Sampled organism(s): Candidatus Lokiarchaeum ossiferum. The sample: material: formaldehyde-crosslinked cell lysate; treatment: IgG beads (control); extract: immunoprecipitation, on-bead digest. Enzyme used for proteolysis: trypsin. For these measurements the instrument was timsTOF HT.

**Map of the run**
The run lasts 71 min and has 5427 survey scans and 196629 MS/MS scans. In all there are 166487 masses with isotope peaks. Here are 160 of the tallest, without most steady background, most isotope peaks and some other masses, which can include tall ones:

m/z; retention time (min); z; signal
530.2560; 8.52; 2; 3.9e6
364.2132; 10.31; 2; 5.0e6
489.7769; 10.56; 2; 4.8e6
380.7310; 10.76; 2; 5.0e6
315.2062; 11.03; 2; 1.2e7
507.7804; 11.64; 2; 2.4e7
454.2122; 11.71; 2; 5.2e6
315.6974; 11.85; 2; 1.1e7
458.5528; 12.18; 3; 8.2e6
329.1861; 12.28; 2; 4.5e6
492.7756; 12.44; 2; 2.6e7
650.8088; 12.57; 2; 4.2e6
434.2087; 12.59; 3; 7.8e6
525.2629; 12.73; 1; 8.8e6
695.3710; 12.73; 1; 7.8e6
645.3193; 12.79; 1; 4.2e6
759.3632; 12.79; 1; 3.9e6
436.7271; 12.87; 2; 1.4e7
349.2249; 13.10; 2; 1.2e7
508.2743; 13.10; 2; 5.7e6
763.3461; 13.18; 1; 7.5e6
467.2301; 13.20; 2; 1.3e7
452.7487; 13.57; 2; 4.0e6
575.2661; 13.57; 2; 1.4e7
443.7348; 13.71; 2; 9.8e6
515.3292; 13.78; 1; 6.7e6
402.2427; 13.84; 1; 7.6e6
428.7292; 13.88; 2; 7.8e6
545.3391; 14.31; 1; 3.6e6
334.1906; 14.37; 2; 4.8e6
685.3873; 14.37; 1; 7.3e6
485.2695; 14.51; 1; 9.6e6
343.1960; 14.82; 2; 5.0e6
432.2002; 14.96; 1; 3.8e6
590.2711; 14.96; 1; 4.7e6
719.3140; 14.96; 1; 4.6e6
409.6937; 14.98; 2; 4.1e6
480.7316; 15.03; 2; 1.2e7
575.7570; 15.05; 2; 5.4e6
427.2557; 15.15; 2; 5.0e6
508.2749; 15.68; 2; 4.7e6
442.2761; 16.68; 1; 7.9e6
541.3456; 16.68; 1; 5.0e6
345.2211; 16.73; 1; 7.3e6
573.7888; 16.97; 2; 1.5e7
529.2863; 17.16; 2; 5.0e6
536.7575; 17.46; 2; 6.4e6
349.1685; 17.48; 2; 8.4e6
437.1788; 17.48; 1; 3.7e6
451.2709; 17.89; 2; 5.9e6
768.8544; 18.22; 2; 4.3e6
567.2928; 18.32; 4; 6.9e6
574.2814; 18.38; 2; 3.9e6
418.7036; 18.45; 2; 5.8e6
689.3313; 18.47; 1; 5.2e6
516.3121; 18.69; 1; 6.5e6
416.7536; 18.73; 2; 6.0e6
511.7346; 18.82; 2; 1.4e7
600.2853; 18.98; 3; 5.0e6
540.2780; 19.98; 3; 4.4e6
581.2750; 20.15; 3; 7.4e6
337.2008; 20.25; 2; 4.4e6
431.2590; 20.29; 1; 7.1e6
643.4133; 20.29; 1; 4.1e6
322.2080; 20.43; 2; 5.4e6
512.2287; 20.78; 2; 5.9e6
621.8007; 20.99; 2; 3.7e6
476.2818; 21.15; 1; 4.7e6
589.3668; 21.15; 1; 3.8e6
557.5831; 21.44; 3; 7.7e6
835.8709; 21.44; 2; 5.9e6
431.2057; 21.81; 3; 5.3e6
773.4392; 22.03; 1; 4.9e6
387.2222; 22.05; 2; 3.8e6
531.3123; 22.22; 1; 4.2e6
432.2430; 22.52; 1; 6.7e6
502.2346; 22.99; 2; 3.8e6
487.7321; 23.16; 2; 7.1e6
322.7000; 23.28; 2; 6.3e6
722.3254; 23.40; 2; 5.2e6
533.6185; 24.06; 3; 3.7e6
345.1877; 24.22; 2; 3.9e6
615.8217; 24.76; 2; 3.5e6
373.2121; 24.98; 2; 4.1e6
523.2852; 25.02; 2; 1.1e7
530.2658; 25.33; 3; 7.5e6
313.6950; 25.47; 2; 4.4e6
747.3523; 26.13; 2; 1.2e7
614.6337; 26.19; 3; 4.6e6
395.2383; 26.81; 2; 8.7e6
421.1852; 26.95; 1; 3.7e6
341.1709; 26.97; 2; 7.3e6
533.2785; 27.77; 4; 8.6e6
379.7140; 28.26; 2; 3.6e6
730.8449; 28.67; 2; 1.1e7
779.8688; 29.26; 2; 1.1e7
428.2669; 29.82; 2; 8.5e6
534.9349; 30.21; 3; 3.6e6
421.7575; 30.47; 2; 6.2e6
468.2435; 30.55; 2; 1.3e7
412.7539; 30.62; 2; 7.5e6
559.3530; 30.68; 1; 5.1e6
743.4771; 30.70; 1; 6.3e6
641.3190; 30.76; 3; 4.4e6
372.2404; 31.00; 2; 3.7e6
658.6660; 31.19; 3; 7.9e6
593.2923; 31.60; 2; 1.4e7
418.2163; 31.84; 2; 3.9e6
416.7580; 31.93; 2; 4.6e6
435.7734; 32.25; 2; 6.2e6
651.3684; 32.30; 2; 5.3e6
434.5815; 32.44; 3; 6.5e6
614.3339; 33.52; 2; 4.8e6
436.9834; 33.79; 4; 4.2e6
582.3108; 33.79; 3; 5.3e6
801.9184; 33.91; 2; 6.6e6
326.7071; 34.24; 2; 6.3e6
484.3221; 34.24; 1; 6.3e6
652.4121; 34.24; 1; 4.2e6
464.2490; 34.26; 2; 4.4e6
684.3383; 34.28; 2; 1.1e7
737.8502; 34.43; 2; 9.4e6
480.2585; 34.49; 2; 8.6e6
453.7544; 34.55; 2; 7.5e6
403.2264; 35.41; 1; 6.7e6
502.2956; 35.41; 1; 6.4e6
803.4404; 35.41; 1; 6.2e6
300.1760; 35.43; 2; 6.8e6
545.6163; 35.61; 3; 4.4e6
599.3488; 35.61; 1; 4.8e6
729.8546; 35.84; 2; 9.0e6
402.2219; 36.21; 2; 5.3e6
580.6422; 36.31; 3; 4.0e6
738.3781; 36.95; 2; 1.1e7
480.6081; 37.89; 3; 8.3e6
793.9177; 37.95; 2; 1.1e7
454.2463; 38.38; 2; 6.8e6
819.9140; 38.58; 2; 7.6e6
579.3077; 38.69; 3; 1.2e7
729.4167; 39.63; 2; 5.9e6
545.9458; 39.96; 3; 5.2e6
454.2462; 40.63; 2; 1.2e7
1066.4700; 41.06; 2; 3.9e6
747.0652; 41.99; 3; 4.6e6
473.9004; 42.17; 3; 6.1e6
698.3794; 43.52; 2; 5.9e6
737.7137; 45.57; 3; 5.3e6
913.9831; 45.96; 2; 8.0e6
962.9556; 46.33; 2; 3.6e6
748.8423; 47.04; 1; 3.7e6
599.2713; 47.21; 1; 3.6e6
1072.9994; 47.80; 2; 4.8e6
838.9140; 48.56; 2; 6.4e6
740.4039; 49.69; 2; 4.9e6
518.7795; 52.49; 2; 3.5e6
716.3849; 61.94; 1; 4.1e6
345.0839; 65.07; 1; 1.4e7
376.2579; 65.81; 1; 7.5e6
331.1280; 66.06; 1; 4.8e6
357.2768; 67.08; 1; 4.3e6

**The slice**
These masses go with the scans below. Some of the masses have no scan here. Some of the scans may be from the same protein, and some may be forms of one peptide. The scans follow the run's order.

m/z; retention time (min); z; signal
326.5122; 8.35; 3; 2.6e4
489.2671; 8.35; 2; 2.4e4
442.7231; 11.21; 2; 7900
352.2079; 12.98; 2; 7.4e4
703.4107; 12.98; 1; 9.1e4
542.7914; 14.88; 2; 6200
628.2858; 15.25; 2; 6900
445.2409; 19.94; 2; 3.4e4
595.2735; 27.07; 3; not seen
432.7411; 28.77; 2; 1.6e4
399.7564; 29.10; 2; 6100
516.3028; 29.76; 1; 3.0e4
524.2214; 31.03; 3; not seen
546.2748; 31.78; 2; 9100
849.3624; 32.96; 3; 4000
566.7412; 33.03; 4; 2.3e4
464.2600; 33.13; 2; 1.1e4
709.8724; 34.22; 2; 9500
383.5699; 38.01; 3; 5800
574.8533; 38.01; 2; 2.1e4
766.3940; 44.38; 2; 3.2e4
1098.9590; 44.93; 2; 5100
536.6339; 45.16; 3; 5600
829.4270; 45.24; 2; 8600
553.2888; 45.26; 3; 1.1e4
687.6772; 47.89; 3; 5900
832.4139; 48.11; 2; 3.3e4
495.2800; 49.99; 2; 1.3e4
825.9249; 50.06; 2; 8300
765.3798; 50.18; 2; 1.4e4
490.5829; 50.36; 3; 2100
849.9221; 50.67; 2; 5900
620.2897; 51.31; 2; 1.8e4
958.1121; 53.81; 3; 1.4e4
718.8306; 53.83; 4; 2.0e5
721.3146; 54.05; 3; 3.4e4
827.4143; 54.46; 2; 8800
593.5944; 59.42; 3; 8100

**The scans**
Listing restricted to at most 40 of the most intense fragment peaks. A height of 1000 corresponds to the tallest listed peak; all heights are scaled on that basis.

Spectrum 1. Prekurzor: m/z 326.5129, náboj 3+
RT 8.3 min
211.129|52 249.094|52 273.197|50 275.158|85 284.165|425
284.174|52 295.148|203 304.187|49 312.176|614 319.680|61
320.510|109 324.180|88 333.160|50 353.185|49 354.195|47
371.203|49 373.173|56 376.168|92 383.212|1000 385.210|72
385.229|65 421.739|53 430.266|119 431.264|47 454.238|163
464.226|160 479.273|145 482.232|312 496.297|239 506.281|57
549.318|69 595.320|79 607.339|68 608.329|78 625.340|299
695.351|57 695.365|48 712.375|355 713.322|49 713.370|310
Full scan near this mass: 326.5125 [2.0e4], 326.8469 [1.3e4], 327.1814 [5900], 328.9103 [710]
Peak identities: 312.176: y2 +HR; 383.212: y3 +A; 496.297: y4 +I; 625.340: y5 +E; 712.375: y6 +S; 482.232: b4; 595.320: b5 +I; 295.148: y2-17; 479.273: y4-17; 607.339: y5-18; 695.351: y6-17; 464.226: b4-18; 454.238: a4; 320.510: precursor-18^3
Candidate: HKSEIAHR
Conf.: 0.99

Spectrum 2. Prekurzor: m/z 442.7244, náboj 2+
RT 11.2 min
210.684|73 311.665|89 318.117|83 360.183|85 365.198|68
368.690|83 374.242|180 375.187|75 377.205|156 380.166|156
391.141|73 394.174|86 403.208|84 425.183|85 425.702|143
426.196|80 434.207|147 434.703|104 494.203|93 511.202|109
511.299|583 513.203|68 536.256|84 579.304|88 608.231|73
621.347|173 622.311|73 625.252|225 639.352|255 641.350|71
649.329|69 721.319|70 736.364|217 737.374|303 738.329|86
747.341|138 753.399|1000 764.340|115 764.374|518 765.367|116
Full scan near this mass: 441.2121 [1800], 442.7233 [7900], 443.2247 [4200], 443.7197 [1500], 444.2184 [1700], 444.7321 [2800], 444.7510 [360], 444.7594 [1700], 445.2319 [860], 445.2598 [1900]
Peak identities: 374.242: y3 +NLK; 511.299: y4 +H; 639.352: y5 +Q; 753.399: y6 +N; 377.205: y6^2; 511.202: b4; 625.252: b5 +N; 738.329: b6 +L; 311.665: y5-17^2; 736.364: y6-17; 368.690: y6-17^2; 608.231: b5-17; 721.319: b6-17; 434.207: precursor-17^2; 380.166: int. NQH
Candidate: MNQHNLK
Conf.: 0.99

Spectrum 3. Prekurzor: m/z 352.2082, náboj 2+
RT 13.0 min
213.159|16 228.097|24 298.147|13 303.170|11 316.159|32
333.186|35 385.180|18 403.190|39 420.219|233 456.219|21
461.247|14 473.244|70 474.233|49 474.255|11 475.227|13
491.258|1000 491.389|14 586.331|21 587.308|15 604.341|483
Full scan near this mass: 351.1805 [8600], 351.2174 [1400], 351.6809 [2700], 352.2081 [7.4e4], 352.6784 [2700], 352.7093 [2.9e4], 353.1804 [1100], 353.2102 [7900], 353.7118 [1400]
Peak identities: 333.186: y3 +SAR; 420.219: y4 +S; 491.258: y5 +A; 604.341: y6 +L; 213.159: b2 +VL; 316.159: y3-17; 403.190: y4-17; 473.244: y5-18; 474.233: y5-17; 586.331: y6-18; 587.308: y6-17
Candidate: VLASSAR
Conf.: 0.98

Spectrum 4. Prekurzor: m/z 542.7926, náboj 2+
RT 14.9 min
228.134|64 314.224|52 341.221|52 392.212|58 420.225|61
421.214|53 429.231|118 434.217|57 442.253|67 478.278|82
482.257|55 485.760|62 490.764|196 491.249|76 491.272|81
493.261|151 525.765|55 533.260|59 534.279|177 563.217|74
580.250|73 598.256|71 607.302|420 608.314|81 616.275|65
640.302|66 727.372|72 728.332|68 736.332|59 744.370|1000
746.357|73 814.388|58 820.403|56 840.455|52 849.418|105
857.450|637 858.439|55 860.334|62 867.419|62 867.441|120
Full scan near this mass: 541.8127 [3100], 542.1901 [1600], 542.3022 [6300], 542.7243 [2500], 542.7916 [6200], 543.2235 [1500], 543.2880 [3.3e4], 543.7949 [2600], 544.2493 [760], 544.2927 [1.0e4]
Peak identities: 392.212: y4; 493.261: y5 +T; 607.302: y6 +N; 744.370: y7 +H; 857.450: y8 +I; 429.231: y8^2; 485.760: y9^2 +L; 228.134: b2 +NL; 341.221: b3 +I; 478.278: b4 +H; 867.441: b8; 434.217: b8^2; 420.225: y8-18^2; 849.418: b8-18; 534.279: precursor-17^2
Candidate: NLIHNTSSAK
Conf.: 0.99

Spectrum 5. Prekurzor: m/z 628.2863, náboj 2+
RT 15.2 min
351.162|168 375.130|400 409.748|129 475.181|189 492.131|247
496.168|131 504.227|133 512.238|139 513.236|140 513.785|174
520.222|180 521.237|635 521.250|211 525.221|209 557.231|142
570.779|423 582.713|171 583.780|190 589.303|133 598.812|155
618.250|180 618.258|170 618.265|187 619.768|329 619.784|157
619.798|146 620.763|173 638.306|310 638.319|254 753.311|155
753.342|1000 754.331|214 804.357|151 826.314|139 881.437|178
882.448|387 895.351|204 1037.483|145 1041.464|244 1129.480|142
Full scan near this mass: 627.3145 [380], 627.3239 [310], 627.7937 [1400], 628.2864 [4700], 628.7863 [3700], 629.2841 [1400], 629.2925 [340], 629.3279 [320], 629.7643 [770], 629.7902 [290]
Peak identities: 638.319: y5; 753.342: y6 +N[Deamidated]; 881.437: y7 +K; 1041.464: y8 +C[Carbamidomethyl]; 521.237: y8^2; 570.779: y9^2 +V; 375.130: b3 +DVC[Carbamidomethyl]; 618.258: b5 +KN[Deamidated]; 512.238: y8-18^2; 619.768: precursor-17^2
Candidate: DVC[Carbamidomethyl]KN[Deamidated]YQEAK
Conf.: 0.98

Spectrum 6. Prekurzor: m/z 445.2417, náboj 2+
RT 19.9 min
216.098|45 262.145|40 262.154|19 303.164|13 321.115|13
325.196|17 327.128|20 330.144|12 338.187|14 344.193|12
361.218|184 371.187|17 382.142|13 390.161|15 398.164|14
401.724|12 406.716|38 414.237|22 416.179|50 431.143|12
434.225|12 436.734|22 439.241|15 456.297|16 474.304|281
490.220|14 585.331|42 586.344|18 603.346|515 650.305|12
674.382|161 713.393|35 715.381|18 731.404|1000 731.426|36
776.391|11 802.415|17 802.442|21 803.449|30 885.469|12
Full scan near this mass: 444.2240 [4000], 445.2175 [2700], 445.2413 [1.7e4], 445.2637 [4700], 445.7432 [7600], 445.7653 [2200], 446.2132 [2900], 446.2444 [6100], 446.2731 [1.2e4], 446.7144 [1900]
Peak identities: 262.154: y2 +SR; 361.218: y3 +V; 474.304: y4 +I; 603.346: y5 +E; 674.382: y6 +A; 731.404: y7 +G; 802.442: y8 +A; 401.724: y8^2; 216.098: b3 +SAG; 416.179: b5 +AE; 344.193: y3-17; 456.297: y4-18; 585.331: y5-18; 713.393: y7-18; 398.164: b5-18
Candidate: SAGAEIVSR
Conf.: 0.99

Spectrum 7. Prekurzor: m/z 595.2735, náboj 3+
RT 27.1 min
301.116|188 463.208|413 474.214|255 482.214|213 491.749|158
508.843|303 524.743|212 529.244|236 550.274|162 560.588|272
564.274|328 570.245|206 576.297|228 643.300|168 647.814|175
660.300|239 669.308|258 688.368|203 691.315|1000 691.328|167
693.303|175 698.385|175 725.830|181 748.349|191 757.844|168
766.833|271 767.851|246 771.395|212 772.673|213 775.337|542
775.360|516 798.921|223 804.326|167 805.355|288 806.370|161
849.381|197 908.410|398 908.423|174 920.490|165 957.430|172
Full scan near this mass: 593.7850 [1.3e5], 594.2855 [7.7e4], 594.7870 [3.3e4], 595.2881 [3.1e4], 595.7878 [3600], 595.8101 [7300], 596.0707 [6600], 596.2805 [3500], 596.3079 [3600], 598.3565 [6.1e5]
Peak identities: 463.208: y4; 576.297: y5 +L; 691.315: y6 +D; 482.214: y9^2 +SGQ; 725.830: y13^2; 775.360: y14^2 +V; 908.410: b8; 805.355: b15^2; 766.833: y14-17^2; 474.214: b9-18^2; 301.116: int. GQD
Candidate: SFVDRESSGQDLAC[Carbamidomethyl]GR
Conf.: 0.99

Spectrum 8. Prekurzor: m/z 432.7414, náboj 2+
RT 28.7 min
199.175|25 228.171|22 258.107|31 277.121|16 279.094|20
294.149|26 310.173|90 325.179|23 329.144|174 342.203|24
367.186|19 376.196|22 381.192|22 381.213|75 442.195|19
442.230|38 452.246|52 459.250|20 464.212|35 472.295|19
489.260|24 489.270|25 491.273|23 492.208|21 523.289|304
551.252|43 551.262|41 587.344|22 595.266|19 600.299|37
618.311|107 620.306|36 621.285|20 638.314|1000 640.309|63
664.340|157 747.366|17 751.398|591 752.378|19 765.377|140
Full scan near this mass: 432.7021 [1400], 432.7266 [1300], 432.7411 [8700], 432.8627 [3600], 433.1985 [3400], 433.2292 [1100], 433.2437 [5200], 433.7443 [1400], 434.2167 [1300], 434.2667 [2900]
Peak identities: 310.173: y2 +YK; 381.213: y3 +A; 452.246: y4 +A; 523.289: y5 +A; 638.314: y6 +D; 751.398: y7 +L; 376.196: y7^2; 342.203: b3 +LLD; 620.306: y6-18; 621.285: y6-17; 258.107: int. DAA; 329.144: int. DAAA
Candidate: LLDAAAYK
Conf.: 0.99

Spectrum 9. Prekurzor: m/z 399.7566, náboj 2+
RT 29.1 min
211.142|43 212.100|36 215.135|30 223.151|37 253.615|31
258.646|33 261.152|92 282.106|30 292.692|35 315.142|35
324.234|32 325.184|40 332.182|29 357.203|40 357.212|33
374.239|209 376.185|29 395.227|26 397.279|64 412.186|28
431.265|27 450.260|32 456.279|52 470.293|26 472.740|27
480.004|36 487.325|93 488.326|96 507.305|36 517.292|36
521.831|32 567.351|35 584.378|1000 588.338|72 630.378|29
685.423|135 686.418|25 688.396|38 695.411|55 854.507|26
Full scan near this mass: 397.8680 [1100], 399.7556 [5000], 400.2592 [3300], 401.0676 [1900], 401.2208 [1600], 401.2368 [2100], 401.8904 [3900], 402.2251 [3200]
Peak identities: 261.152: y2 +NK; 374.239: y3 +L; 487.325: y4 +I; 584.378: y5 +P; 292.692: y5^2; 685.423: y6 +T; 215.135: b2 +IT; 357.212: y3-17; 470.293: y4-17; 567.351: y5-17; 211.142: int. PI
Candidate: ITPILNK
Conf.: 0.99

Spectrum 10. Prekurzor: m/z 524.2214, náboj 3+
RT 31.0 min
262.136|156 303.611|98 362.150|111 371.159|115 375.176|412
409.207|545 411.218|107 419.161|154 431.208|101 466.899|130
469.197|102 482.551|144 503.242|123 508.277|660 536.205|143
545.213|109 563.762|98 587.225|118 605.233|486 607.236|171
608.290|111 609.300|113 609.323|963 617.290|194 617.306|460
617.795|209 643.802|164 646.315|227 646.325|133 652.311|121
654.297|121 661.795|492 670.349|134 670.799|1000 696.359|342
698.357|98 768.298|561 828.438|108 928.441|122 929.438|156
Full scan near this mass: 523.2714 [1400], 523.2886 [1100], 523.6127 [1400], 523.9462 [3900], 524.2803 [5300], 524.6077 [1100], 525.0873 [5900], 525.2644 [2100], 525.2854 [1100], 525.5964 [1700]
Peak identities: 262.136: y2 +DK; 409.207: y3 +F; 508.277: y4 +V; 609.323: y5 +T; 696.359: y6 +S; 670.799: y11^2; 661.795: y11-18^2
Candidate: DDPH[Oxidation]AC[Carbamidomethyl]YSTVFDK
Conf.: 0.35
Competing matches: DDP[Oxidation]HAC[Carbamidomethyl]YSTVFDK (confidence 0.30); anything else (confidence 0.35)
These differ only in where the modification sits.

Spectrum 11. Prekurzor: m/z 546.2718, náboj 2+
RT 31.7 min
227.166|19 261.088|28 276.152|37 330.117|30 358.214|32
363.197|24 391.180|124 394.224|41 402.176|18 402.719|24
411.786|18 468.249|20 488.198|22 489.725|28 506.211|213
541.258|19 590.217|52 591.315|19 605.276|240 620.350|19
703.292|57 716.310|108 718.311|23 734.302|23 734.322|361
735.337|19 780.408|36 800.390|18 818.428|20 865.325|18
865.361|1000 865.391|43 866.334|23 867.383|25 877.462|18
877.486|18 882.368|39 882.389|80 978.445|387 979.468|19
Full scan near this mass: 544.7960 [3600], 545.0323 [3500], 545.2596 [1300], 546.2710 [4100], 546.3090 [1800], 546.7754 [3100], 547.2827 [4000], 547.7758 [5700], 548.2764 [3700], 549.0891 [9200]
Peak identities: 276.152: y2 +EK; 391.180: y3 +D; 506.211: y4 +D; 605.276: y5 +V; 734.322: y6 +E; 865.361: y7 +M; 978.445: y8 +L; 489.725: y8^2; 358.214: b3 +ILM; 488.198: y4-18; 716.310: y6-18; 261.088: int. ME
Candidate: ILMEVDDEK
Conf.: 0.99

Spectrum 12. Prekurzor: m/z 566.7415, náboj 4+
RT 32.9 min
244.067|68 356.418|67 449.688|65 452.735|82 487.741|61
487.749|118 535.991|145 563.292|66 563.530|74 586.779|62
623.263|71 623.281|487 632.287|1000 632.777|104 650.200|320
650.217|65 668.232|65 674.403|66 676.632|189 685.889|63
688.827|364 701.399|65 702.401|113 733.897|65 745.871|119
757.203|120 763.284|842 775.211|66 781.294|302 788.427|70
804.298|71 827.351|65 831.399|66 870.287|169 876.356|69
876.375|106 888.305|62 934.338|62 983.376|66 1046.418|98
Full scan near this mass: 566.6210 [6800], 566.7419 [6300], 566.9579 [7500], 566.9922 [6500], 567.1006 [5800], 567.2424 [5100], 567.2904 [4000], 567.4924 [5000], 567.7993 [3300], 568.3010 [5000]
Peak identities: 788.427: y7; 487.749: y9^2 +AD; 632.287: y11^2 +EC[Carbamidomethyl]; 688.827: y12^2 +L; 831.399: y15^2 +GDL; 775.211: b6; 888.305: b7 +L; 623.281: y11-18^2; 757.203: b6-18; 870.287: b7-18; 983.376: b8-18
Candidate: EC[Carbamidomethyl]C[Carbamidomethyl]H[Oxidation]GDLLEC[Carbamidomethyl]ADDRADLAK
Conf.: 0.40
Competing matches: anything else (confidence 0.60)

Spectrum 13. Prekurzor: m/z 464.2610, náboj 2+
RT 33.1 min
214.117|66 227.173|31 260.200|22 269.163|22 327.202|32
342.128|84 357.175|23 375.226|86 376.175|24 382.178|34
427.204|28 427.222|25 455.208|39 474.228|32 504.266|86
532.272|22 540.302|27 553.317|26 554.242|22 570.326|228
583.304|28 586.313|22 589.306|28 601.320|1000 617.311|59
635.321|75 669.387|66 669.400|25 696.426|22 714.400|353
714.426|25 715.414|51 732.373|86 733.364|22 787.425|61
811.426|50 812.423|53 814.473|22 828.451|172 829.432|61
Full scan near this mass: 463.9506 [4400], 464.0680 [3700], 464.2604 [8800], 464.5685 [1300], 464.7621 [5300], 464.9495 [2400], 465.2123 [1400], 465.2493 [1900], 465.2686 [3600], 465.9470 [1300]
Peak identities: 260.200: y2 +LK; 375.226: y3 +D; 504.266: y4 +E; 601.320: y5 +P; 714.400: y6 +I; 828.451: y7 +N; 214.117: b2 +VN; 327.202: b3 +I; 583.304: y5-18; 811.426: y7-17; 342.128: int. PED
Candidate: VNIPEDLK
Conf.: 0.99

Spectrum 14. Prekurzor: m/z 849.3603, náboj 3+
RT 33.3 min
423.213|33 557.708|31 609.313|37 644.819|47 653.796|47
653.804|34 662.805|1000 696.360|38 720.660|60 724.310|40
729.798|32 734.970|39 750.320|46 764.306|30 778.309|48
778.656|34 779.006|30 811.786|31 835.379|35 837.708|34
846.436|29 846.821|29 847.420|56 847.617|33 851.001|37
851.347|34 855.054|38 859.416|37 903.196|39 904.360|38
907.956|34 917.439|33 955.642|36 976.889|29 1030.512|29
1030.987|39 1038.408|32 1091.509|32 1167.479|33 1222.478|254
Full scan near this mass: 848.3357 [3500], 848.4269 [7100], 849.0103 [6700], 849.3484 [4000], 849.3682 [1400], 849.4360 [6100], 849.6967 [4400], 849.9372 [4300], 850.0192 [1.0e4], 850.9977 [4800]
Peak identities: 609.313: y5; 696.360: y6 +S; 859.416: y7 +Y; 662.805: y11^2; 734.970: y18^3; 1222.478: b10; 764.306: b13^2 +PHA; 653.796: y11-18^2
Candidate: TLEEC[Carbamidomethyl]C[Carbamidomethyl]AKDDPHAC[Carbamidomethyl]YSTVFDK
Conf.: 0.90

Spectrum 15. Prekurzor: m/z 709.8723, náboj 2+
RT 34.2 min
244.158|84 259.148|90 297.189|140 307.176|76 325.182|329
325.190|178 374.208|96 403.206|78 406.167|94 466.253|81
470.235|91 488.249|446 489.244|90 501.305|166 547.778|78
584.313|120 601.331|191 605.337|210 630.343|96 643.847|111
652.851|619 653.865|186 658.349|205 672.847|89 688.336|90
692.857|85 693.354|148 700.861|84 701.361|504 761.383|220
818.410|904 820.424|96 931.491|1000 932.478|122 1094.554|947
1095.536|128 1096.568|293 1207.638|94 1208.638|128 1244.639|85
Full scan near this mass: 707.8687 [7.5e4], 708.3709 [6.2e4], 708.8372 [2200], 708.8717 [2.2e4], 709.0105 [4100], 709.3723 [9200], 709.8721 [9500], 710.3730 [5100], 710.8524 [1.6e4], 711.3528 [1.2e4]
Peak identities: 501.305: y4; 630.343: y5 +E; 761.383: y6 +M; 818.410: y7 +G; 931.491: y8 +L; 466.253: y8^2; 1094.554: y9 +Y; 547.778: y9^2; 1207.638: y10 +L; 652.851: y11^2 +P; 325.190: b3 +NPL; 488.249: b4 +Y; 601.331: b5 +L; 658.349: b6 +G; 643.847: y11-18^2; 307.176: b3-18; 470.235: b4-18; 584.313: b5-17; 297.189: a3; 700.861: precursor-18^2; 701.361: precursor-17^2; 374.208: int. PLY; 1208.638: y10 iso1
Candidate: NPLYLGMEEKPK
Conf.: 0.99

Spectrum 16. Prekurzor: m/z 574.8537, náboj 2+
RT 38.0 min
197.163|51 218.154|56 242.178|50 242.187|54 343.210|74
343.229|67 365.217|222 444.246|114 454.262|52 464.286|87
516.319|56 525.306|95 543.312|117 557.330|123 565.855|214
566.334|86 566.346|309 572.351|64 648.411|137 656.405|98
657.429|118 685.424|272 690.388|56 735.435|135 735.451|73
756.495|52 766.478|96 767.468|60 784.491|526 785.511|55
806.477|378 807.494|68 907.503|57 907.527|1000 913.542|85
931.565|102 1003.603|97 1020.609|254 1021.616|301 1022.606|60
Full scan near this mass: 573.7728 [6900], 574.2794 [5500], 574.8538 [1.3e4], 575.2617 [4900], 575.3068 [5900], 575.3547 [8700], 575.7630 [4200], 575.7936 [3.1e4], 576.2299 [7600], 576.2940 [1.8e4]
Peak identities: 218.154: y2 +AK; 365.217: y3 +F; 464.286: y4 +V; 648.411: y6 +AL; 735.435: y7 +S; 806.477: y8 +A; 907.527: y9 +T; 454.262: y9^2; 1020.609: y10 +L; 242.187: b2 +KL; 343.229: b3 +T; 572.351: b6 +ASA; 685.424: b7 +L; 343.210: b7^2; 784.491: b8 +V; 931.565: b9 +F; 766.478: b8-18; 767.468: b8-17; 913.542: b9-18; 657.429: a7; 756.495: a8; 565.855: precursor-18^2; 566.346: precursor-17^2; 1021.616: y10 iso1
Candidate: KLTASALVFAK
Conf.: 0.99

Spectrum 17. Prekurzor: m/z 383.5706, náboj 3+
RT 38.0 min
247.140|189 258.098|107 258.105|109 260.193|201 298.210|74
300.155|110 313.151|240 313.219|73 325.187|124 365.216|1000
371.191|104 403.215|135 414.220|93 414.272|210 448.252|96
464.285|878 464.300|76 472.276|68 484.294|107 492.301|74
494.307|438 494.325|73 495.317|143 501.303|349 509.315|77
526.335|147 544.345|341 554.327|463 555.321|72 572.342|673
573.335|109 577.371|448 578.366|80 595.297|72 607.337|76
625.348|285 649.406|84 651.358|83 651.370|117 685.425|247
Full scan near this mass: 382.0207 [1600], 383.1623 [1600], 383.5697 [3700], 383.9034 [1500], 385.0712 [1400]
Same neutral mass as scan 16, at another charge and at about the same time. The peaks in common include that scan's b6, b7, y3 and y4.
Peak identities: 365.216: y3 +FAK; 464.285: y4 +V; 577.371: y5 +L; 414.272: b4; 501.303: b5 +S; 572.342: b6 +A; 685.425: b7 +L; 554.327: b6-18; 555.321: b6-17; 544.345: a6
Candidate: KLTASALVFAK
Conf.: 0.99

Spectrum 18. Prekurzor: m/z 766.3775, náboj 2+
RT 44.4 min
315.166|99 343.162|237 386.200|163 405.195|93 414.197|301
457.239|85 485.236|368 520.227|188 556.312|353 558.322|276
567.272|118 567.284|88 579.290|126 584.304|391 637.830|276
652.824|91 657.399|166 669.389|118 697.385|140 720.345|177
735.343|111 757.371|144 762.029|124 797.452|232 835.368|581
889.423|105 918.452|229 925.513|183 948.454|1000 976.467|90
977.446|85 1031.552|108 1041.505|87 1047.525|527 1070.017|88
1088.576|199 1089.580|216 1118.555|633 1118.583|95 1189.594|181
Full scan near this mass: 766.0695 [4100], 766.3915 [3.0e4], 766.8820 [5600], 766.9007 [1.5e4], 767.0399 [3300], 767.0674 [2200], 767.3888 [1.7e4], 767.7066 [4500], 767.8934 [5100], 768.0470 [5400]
Peak identities: 405.195: y3 +EEK; 520.227: y4 +D; 720.345: y6 +TV; 835.368: y7 +D; 948.454: y8 +I; 1047.525: y9 +V; 1118.555: y10 +A; 1189.594: y11 +A; 343.162: b3 +DLN; 414.197: b4 +A; 485.236: b5 +A; 584.304: b6 +V; 697.385: b7 +I; 567.272: b6-17; 315.166: a3; 457.239: a5; 556.312: a6; 669.389: a7; 757.371: precursor-18^2
Candidate: DLNAAVIDTVDEEK
Conf.: 0.99

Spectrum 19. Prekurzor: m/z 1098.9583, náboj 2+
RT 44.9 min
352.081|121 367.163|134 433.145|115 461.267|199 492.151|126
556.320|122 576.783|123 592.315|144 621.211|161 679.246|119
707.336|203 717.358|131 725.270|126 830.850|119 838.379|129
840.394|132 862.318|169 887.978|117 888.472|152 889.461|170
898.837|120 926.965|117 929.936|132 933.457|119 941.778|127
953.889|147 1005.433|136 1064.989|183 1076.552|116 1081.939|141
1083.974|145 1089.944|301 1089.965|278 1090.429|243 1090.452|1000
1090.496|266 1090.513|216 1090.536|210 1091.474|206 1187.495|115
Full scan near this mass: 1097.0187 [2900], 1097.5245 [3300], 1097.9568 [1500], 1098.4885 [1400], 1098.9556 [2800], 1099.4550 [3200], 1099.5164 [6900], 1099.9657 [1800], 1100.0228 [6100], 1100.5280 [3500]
Peak identities: 461.267: y5; 592.315: y6 +M; 707.336: y7 +D; 838.379: y8 +M; 1187.495: y11 +SDF; 492.151: b4-17; 1089.944: precursor-18^2; 1090.429: precursor-17^2; 433.145: int. GC[Carbamidomethyl]QS
Candidate: QYGC[Carbamidomethyl]QSTANSDFMDMGLGSK
Conf.: 0.90

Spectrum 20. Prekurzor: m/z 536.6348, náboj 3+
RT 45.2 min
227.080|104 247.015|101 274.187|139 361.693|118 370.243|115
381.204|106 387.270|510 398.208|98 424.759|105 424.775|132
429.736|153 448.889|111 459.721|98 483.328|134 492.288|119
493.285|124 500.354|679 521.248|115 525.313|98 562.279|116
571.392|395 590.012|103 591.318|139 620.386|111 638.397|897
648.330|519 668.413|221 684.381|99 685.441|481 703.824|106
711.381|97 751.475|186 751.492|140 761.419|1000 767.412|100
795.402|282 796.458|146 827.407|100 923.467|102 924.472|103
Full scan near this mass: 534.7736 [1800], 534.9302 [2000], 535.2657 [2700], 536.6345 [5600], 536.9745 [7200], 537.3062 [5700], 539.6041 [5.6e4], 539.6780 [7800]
Peak identities: 274.187: y2 +VR; 387.270: y3 +I; 500.354: y4 +L; 571.392: y5 +A; 685.441: y6 +N; 591.318: b5; 648.330: b6 +G; 795.402: b7 +F; 398.208: b7^2; 923.467: b8 +Q; 370.243: y3-17; 483.328: y4-17; 668.413: y6-17; 796.458: y7-17; 767.412: a7; 924.472: b8 iso1
Candidate: KLGEYGFQNALIVR
Conf.: 0.99

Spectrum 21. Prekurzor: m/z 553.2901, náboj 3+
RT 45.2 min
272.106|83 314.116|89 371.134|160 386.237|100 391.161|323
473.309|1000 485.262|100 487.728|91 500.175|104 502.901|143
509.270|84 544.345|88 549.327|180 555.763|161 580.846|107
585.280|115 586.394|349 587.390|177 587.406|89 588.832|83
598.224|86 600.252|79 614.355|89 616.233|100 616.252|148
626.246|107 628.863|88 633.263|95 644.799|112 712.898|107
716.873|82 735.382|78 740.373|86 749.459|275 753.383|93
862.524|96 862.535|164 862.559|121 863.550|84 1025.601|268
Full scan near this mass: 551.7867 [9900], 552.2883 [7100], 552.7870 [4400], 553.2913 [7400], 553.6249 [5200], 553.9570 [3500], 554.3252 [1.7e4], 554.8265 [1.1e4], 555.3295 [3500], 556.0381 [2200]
Peak identities: 473.309: y4; 586.394: y5 +I; 749.459: y6 +Y; 862.535: y7 +I; 1025.601: y8 +Y; 633.263: b6; 735.382: y12-17^2; 616.233: b6-17; 391.161: int. NFE
Candidate: GNNFEAYIYIPTKK
Conf.: 0.90

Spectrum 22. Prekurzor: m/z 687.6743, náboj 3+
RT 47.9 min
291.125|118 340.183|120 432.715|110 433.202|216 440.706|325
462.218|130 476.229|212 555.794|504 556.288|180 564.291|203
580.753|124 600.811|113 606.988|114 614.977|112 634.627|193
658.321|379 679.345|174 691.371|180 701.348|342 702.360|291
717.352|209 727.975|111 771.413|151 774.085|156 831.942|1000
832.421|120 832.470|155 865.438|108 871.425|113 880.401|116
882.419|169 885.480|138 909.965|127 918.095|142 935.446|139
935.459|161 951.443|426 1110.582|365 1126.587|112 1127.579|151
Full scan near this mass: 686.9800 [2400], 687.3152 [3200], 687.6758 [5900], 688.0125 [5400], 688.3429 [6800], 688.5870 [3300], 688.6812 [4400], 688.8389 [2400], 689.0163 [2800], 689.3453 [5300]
Peak identities: 658.321: y5; 771.413: y6 +L; 1110.582: y9 +PEL; 555.794: y9^2; 717.352: b5; 880.401: b6 +Y; 440.706: b6^2; 951.443: b7 +A; 476.229: b7^2; 702.360: b11^2; 865.438: b13^2 +YY; 580.753: b9-17^2
Candidate: RH[Oxidation]PYFYAPELLYYANK
Conf.: 0.20
Competing matches: RHP[Oxidation]YFYAPELLYYANK (confidence 0.20); anything else (confidence 0.60)
These differ only in where the modification sits.

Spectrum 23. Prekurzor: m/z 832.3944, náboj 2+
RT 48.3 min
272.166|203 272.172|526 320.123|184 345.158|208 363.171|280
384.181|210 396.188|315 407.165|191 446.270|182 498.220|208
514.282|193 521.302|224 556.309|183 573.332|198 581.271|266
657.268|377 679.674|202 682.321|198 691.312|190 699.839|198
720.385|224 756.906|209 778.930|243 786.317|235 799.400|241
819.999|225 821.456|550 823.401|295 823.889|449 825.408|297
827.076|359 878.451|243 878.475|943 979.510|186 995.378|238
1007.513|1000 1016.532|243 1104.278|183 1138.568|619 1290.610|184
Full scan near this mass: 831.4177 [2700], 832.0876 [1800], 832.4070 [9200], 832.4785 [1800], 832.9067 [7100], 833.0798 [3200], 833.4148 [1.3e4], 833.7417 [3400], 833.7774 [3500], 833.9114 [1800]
Peak identities: 272.172: y2 +PR; 573.332: y5 +STI; 821.456: y7 +TF; 878.475: y8 +G; 1007.513: y9 +E; 1138.568: y10 +M; 363.171: b3 +FTN; 657.268: b5 +YM; 786.317: b6 +E; 556.309: y5-17; 345.158: b3-18; 823.401: precursor-18^2; 823.889: precursor-17^2
Candidate: FTNYMEGTFSTIPR
Conf.: 0.99

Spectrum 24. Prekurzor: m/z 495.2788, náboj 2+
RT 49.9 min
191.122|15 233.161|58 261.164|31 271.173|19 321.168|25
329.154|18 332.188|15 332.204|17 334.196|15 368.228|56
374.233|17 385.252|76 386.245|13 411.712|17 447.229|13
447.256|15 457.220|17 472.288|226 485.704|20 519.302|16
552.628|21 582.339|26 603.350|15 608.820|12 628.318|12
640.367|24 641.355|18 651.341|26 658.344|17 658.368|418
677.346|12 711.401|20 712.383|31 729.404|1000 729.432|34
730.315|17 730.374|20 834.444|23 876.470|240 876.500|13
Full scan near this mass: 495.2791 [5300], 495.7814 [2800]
Peak identities: 385.252: y3 +PLR; 472.288: y4 +S; 658.368: y5 +W; 729.404: y6 +A; 876.470: y7 +F; 261.164: b2 +IF; 271.173: y2-17; 368.228: y3-17; 321.168: y5-17^2; 711.401: y6-18; 712.383: y6-17; 233.161: a2
Candidate: IFAWSPLR
Conf.: 0.99

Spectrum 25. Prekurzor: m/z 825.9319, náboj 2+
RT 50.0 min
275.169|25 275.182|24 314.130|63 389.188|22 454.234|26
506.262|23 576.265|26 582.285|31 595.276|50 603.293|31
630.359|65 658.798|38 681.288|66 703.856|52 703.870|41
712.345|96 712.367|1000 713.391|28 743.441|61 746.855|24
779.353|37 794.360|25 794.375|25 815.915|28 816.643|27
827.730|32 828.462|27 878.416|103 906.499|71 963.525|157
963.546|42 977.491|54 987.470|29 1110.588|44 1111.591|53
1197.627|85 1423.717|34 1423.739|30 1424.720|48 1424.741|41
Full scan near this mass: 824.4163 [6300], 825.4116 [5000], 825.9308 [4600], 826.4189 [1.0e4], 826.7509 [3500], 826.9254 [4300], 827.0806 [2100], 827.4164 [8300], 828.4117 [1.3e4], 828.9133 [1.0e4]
Peak identities: 275.169: y2 +QK; 630.359: y5 +QNL; 743.441: y6 +L; 906.499: y7 +Y; 963.525: y8 +G; 1110.588: y9 +F; 1197.627: y10 +S; 1423.717: y12 +PE; 712.367: y12^2; 454.234: b4; 703.856: y12-17^2; 681.288: int. PESFGY; 1111.591: y9 iso1; 1424.720: y12 iso1
Candidate: NLPESFGYLQNLQK
Conf.: 0.99

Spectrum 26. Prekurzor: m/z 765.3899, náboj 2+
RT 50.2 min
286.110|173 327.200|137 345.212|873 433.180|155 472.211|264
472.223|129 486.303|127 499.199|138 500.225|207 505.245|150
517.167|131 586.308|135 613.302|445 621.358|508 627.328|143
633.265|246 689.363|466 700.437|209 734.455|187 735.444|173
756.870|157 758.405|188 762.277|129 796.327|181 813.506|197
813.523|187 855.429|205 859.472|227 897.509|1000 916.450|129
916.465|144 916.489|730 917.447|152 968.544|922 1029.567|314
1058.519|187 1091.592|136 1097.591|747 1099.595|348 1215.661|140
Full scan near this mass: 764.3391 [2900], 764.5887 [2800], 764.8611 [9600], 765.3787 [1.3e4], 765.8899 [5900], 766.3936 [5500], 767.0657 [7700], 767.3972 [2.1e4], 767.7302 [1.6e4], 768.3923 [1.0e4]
Compared with scan 21, the neutral mass is about 128.08 Da lighter. Shared peaks include scan 21's b6. Shifted by that mass: that scan's y7 to 734.455 (y6 here), y8 to 897.509 (y7 here).
Peak identities: 345.212: y3 +PTK; 621.358: y5 +YI; 734.455: y6 +I; 897.509: y7 +Y; 968.544: y8 +A; 1097.591: y9 +E; 286.110: b3 +GNN; 433.180: b4 +F; 633.265: b6 +EA; 796.327: b7 +Y; 327.200: y3-18; 756.870: precursor-17^2
Candidate: GNNFEAYIYIPTK
Conf.: 0.99

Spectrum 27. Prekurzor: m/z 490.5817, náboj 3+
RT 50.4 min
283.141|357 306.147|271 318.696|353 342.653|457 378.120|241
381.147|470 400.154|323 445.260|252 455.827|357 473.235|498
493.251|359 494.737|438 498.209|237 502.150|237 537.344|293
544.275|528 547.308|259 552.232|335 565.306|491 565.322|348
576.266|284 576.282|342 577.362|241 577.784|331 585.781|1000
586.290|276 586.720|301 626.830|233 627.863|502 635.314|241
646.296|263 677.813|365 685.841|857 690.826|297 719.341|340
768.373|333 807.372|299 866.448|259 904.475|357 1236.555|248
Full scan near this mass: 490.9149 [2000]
Peak identities: 719.341: y5; 585.781: y9^2; 685.841: y11^2 +SI; 866.448: b8
Candidate: VSIHNLSDFFYK
Conf.: 0.90

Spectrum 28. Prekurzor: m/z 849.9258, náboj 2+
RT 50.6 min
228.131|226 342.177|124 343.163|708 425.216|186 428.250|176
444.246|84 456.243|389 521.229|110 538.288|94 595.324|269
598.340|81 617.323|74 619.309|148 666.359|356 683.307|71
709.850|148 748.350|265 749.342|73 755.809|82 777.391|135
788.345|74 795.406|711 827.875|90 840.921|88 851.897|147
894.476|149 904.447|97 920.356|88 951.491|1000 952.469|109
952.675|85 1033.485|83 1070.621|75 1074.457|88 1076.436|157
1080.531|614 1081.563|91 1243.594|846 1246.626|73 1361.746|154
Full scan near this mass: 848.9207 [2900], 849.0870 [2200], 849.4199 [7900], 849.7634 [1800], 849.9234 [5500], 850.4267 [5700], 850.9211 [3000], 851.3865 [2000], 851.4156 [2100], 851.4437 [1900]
Peak identities: 425.216: y3 +YSR; 538.288: y4 +L; 595.324: y5 +G; 666.359: y6 +A; 795.406: y7 +E; 894.476: y8 +V; 951.491: y9 +G; 1080.531: y10 +E; 1243.594: y11 +Y; 228.131: b2 +NL; 343.163: b3 +D; 456.243: b4 +I; 619.309: b5 +Y; 748.350: b6 +E; 904.447: b8 +GV; 1033.485: b9 +E; 777.391: y7-18; 788.345: b7-17; 428.250: a4; 840.921: precursor-18^2; 521.229: int. DIYE
Candidate: NLDIYEGVEAGLYSR
Conf.: 0.99

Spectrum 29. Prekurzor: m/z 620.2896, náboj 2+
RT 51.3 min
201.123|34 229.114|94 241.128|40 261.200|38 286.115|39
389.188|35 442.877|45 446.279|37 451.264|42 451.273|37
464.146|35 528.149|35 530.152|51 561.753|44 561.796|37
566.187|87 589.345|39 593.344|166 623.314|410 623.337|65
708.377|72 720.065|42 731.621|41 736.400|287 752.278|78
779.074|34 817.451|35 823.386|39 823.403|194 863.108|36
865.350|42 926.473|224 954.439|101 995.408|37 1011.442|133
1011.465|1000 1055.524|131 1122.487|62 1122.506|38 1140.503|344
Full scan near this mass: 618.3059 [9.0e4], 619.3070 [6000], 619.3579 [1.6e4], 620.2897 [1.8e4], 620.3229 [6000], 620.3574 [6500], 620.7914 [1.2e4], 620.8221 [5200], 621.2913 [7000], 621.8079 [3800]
Peak identities: 446.279: y3 +WLK; 593.344: y4 +F; 708.377: y5 +D; 823.403: y6 +D; 954.439: y7 +M; 1011.465: y8 +G; 1140.503: y9 +E; 229.114: b2 +VE; 1122.487: y9-18; 561.753: y9-18^2; 201.123: a2
Candidate: VEGMDDFWLK
Conf.: 0.99

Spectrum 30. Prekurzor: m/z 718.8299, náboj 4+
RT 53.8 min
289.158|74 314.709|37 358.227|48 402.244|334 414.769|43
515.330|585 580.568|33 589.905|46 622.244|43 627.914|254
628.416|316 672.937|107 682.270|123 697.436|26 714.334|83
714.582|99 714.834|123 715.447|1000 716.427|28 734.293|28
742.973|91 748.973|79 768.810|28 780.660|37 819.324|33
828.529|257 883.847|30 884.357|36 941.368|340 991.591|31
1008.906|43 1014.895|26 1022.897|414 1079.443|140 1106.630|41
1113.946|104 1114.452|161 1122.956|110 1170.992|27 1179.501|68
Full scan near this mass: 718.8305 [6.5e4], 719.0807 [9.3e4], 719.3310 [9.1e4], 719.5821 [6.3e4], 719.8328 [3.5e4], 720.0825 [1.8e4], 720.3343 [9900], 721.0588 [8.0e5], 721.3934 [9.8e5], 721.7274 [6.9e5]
Peak identities: 289.158: y2 +NR; 402.244: y3 +L; 515.330: y4 +I; 628.416: y5 +L; 314.709: y5^2; 715.447: y6 +S; 358.227: y6^2; 828.529: y7 +L; 414.769: y7^2; 991.591: y8 +Y; 1106.630: y9 +D; 768.810: b12^2; 819.324: b13^2 +T; 883.847: b14^2 +E; 941.368: b15^2 +D; 627.914: b15^3; 1022.897: b16^2 +Y; 682.270: b16^3; 1079.443: b17^2 +L; 1122.956: b18^2 +S; 748.973: b18^3; 1179.501: b19^2 +L; 697.436: y6-18; 1113.946: b18-18^2; 1114.452: b18-17^2; 1170.992: b19-17^2; 714.334: precursor-18^4; 714.582: precursor-17^4; 714.834: precursor-17^4 iso1; 884.357: b14^2 iso1
Candidate: C[Carbamidomethyl]C[Carbamidomethyl]TKPESERMPC[Carbamidomethyl]TEDYLSLILNR
Conf.: 0.90

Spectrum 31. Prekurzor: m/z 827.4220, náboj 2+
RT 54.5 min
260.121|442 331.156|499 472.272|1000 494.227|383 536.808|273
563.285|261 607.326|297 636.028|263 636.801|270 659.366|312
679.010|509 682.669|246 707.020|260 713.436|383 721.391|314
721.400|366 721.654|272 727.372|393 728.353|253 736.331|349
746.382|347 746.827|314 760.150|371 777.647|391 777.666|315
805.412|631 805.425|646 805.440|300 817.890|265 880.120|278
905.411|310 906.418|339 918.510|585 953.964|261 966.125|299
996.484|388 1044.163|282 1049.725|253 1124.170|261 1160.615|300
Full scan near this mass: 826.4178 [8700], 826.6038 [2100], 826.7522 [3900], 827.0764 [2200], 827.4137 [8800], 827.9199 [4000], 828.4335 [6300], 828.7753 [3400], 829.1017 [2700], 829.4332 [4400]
Peak identities: 472.272: y4; 805.425: y6 +FW; 918.510: y7 +I; 1160.615: y9 +NQ; 260.121: b3 +TTG; 331.156: b4 +A; 494.227: b5 +Y; 736.331: b7 +NQ; 996.484: b9 +IF
Candidate: TTGAYNQIFWDPIK
Conf.: 0.99

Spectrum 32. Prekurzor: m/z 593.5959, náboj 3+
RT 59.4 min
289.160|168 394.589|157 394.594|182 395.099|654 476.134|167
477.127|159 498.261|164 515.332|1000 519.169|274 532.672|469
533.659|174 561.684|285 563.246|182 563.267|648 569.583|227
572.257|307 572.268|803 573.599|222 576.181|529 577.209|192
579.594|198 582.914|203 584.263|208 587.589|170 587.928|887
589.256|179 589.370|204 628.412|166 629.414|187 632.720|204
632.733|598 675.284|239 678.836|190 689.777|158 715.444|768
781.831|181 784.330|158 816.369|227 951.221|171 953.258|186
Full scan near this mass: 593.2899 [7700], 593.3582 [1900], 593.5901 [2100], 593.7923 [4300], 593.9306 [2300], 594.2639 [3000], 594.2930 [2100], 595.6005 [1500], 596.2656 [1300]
Peak identities: 289.160: y2 +NR; 515.332: y4 +IL; 628.412: y5 +L; 715.444: y6 +S; 816.369: y13^2; 678.836: y11-18^2; 587.589: precursor-18^3; 587.928: precursor-17^3
Candidate: M[Oxidation]PC[Carbamidomethyl]TEDYLSLILNR with a calcium ion in place of two protons (+37.947 Da); the site is not settled
Conf.: 0.40
Competing matches: anything else (confidence 0.60)

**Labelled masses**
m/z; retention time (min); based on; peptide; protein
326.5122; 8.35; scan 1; HKSEIAHR; ALB of Bos taurus, a contaminant
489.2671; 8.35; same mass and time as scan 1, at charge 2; HKSEIAHR; ALB of Bos taurus, a contaminant
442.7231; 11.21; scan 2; MNQHNLK; Disease resistance R13L4/SHOC-2-like LRR domain-containing protein (A0ABY6HLR4)
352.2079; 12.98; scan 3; VLASSAR; ALB of Bos taurus, a contaminant
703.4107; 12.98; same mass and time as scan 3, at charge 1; VLASSAR; ALB of Bos taurus, a contaminant
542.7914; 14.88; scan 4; NLIHNTSSAK; Metalloprotease TldD/E C-terminal domain-containing protein (A0ABY6HTS7)
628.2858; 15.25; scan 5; DVC[Carbamidomethyl]KN[Deamidated]YQEAK; ALB of Bos taurus, a contaminant
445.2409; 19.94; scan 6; SAGAEIVSR; DNA-binding protein HMt-2 (A0ABY6HXH5)
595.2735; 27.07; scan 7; SFVDRESSGQDLAC[Carbamidomethyl]GR; Metalloprotease TldD/E C-terminal domain-containing protein (A0ABY6HTS7)
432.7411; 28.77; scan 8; LLDAAAYK; gcvH
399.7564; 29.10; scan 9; ITPILNK; Metalloprotease TldD/E C-terminal domain-containing protein (A0ABY6HTS7)
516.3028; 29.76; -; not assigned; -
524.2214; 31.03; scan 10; DDPH[Oxidation]AC[Carbamidomethyl]YSTVFDK (only a guess); ALB of Bos taurus, a contaminant, if the peptide is right
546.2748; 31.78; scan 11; ILMEVDDEK; NAD(P)H-quinone oxidoreductase subunit I, chloroplastic (A0ABY6HK54)
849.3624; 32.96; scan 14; TLEEC[Carbamidomethyl]C[Carbamidomethyl]AKDDPHAC[Carbamidomethyl]YSTVFDK; ALB of Bos taurus, a contaminant
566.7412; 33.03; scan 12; EC[Carbamidomethyl]C[Carbamidomethyl]H[Oxidation]GDLLEC[Carbamidomethyl]ADDRADLAK (only a guess); ALB of Bos taurus, a contaminant, if the peptide is right
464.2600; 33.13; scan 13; VNIPEDLK; gcvH
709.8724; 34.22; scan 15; NPLYLGMEEKPK; Metalloprotease TldD/E C-terminal domain-containing protein (A0ABY6HTS7)
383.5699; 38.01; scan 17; KLTASALVFAK; DNA-binding protein HMt-2 (A0ABY6HXH5)
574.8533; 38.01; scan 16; KLTASALVFAK; DNA-binding protein HMt-2 (A0ABY6HXH5)
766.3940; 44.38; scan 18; DLNAAVIDTVDEEK; NAD(P)H-quinone oxidoreductase subunit I, chloroplastic (A0ABY6HK54)
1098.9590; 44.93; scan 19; QYGC[Carbamidomethyl]QSTANSDFMDMGLGSK; Metalloprotease TldD/E C-terminal domain-containing protein (A0ABY6HTS7)
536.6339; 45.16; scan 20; KLGEYGFQNALIVR; ALB of Bos taurus, a contaminant
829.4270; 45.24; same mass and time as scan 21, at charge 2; GNNFEAYIYIPTKK; Gamma-glutamylcyclotransferase AIG2-like domain-containing protein (A0ABY6HNE1)
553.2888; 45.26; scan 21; GNNFEAYIYIPTKK; Gamma-glutamylcyclotransferase AIG2-like domain-containing protein (A0ABY6HNE1)
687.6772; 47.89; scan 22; RH[Oxidation]PYFYAPELLYYANK (only a guess); ALB of Bos taurus, a contaminant, if the peptide is right
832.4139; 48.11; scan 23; FTNYMEGTFSTIPR; Metalloprotease TldD/E C-terminal domain-containing protein (A0ABY6HTS7)
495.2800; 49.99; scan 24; IFAWSPLR; DNA-binding protein HMt-2 (A0ABY6HXH5)
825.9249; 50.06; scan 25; NLPESFGYLQNLQK; Disease resistance R13L4/SHOC-2-like LRR domain-containing protein (A0ABY6HLR4)
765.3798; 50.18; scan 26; GNNFEAYIYIPTK; Gamma-glutamylcyclotransferase AIG2-like domain-containing protein (A0ABY6HNE1)
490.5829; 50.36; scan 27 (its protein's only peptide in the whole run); VSIHNLSDFFYK; Peptidase S8/S53 domain-containing protein (A0ABY6HSE8) (rests on one peptide)
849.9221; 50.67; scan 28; NLDIYEGVEAGLYSR; Gamma-glutamylcyclotransferase AIG2-like domain-containing protein (A0ABY6HNE1)
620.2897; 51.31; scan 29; VEGMDDFWLK; SCP2 domain-containing protein (A0ABY6HUN1)
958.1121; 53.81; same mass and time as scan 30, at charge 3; C[Carbamidomethyl]C[Carbamidomethyl]TKPESERMPC[Carbamidomethyl]TEDYLSLILNR; ALB of Bos taurus, a contaminant
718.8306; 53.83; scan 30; C[Carbamidomethyl]C[Carbamidomethyl]TKPESERMPC[Carbamidomethyl]TEDYLSLILNR; ALB of Bos taurus, a contaminant
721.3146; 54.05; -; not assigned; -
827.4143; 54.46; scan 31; TTGAYNQIFWDPIK; NAD(P)H-quinone oxidoreductase subunit I, chloroplastic (A0ABY6HK54)
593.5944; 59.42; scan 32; M[Oxidation]PC[Carbamidomethyl]TEDYLSLILNR with a calcium ion in place of two protons (+37.947 Da) (unlocalised) (only a guess); ALB of Bos taurus, a contaminant, if the peptide is right

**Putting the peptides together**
- Scans 1, 3, 5, 14, 20 and 30: 6 peptides of Albumin (ALB, P02769, Bos taurus), a common contaminant. These scans cover residues 27-34, 212-218, 337-346, 379-399, 420-433 and 460-482 of its 607 residues. Scans 10, 12, 22 and 32 may belong here too.
- Scans 2 and 25: 2 peptides of Disease resistance R13L4/SHOC-2-like LRR domain-containing protein (NEF87_000631, A0ABY6HLR4). These scans cover residues 1-7 and 211-224 of its 333 residues.
- Scans 4, 7, 9, 15, 19 and 23: 6 peptides of Metalloprotease TldD/E C-terminal domain-containing protein (NEF87_003203, A0ABY6HTS7). These scans cover residues 93-104, 177-192, 297-303, 308-337 and 377-390 of its 457 residues.
- Scans 6, 16, 17 and 24: 3 peptides of DNA-binding protein HMt-2 (NEF87_003444, A0ABY6HXH5). These scans cover residues 7-14, 19-27 and 43-53 of its 72 residues.
- Scans 8 and 13: 2 peptides of Probable glycine cleavage system H protein (gcvH, A0ABY6HRU6). These scans cover residues 2-9 and 115-122 of its 125 residues.
- Scans 11, 18 and 31: 3 peptides of NAD(P)H-quinone oxidoreductase subunit I, chloroplastic (NEF87_000190, A0ABY6HK54). These scans cover residues 65-78, 191-199 and 224-237 of its 251 residues.
- Scans 21, 26 and 28: 3 peptides of Gamma-glutamylcyclotransferase AIG2-like domain-containing protein (NEF87_001108, A0ABY6HNE1). These scans cover residues 70-84 and 94-107 of its 146 residues.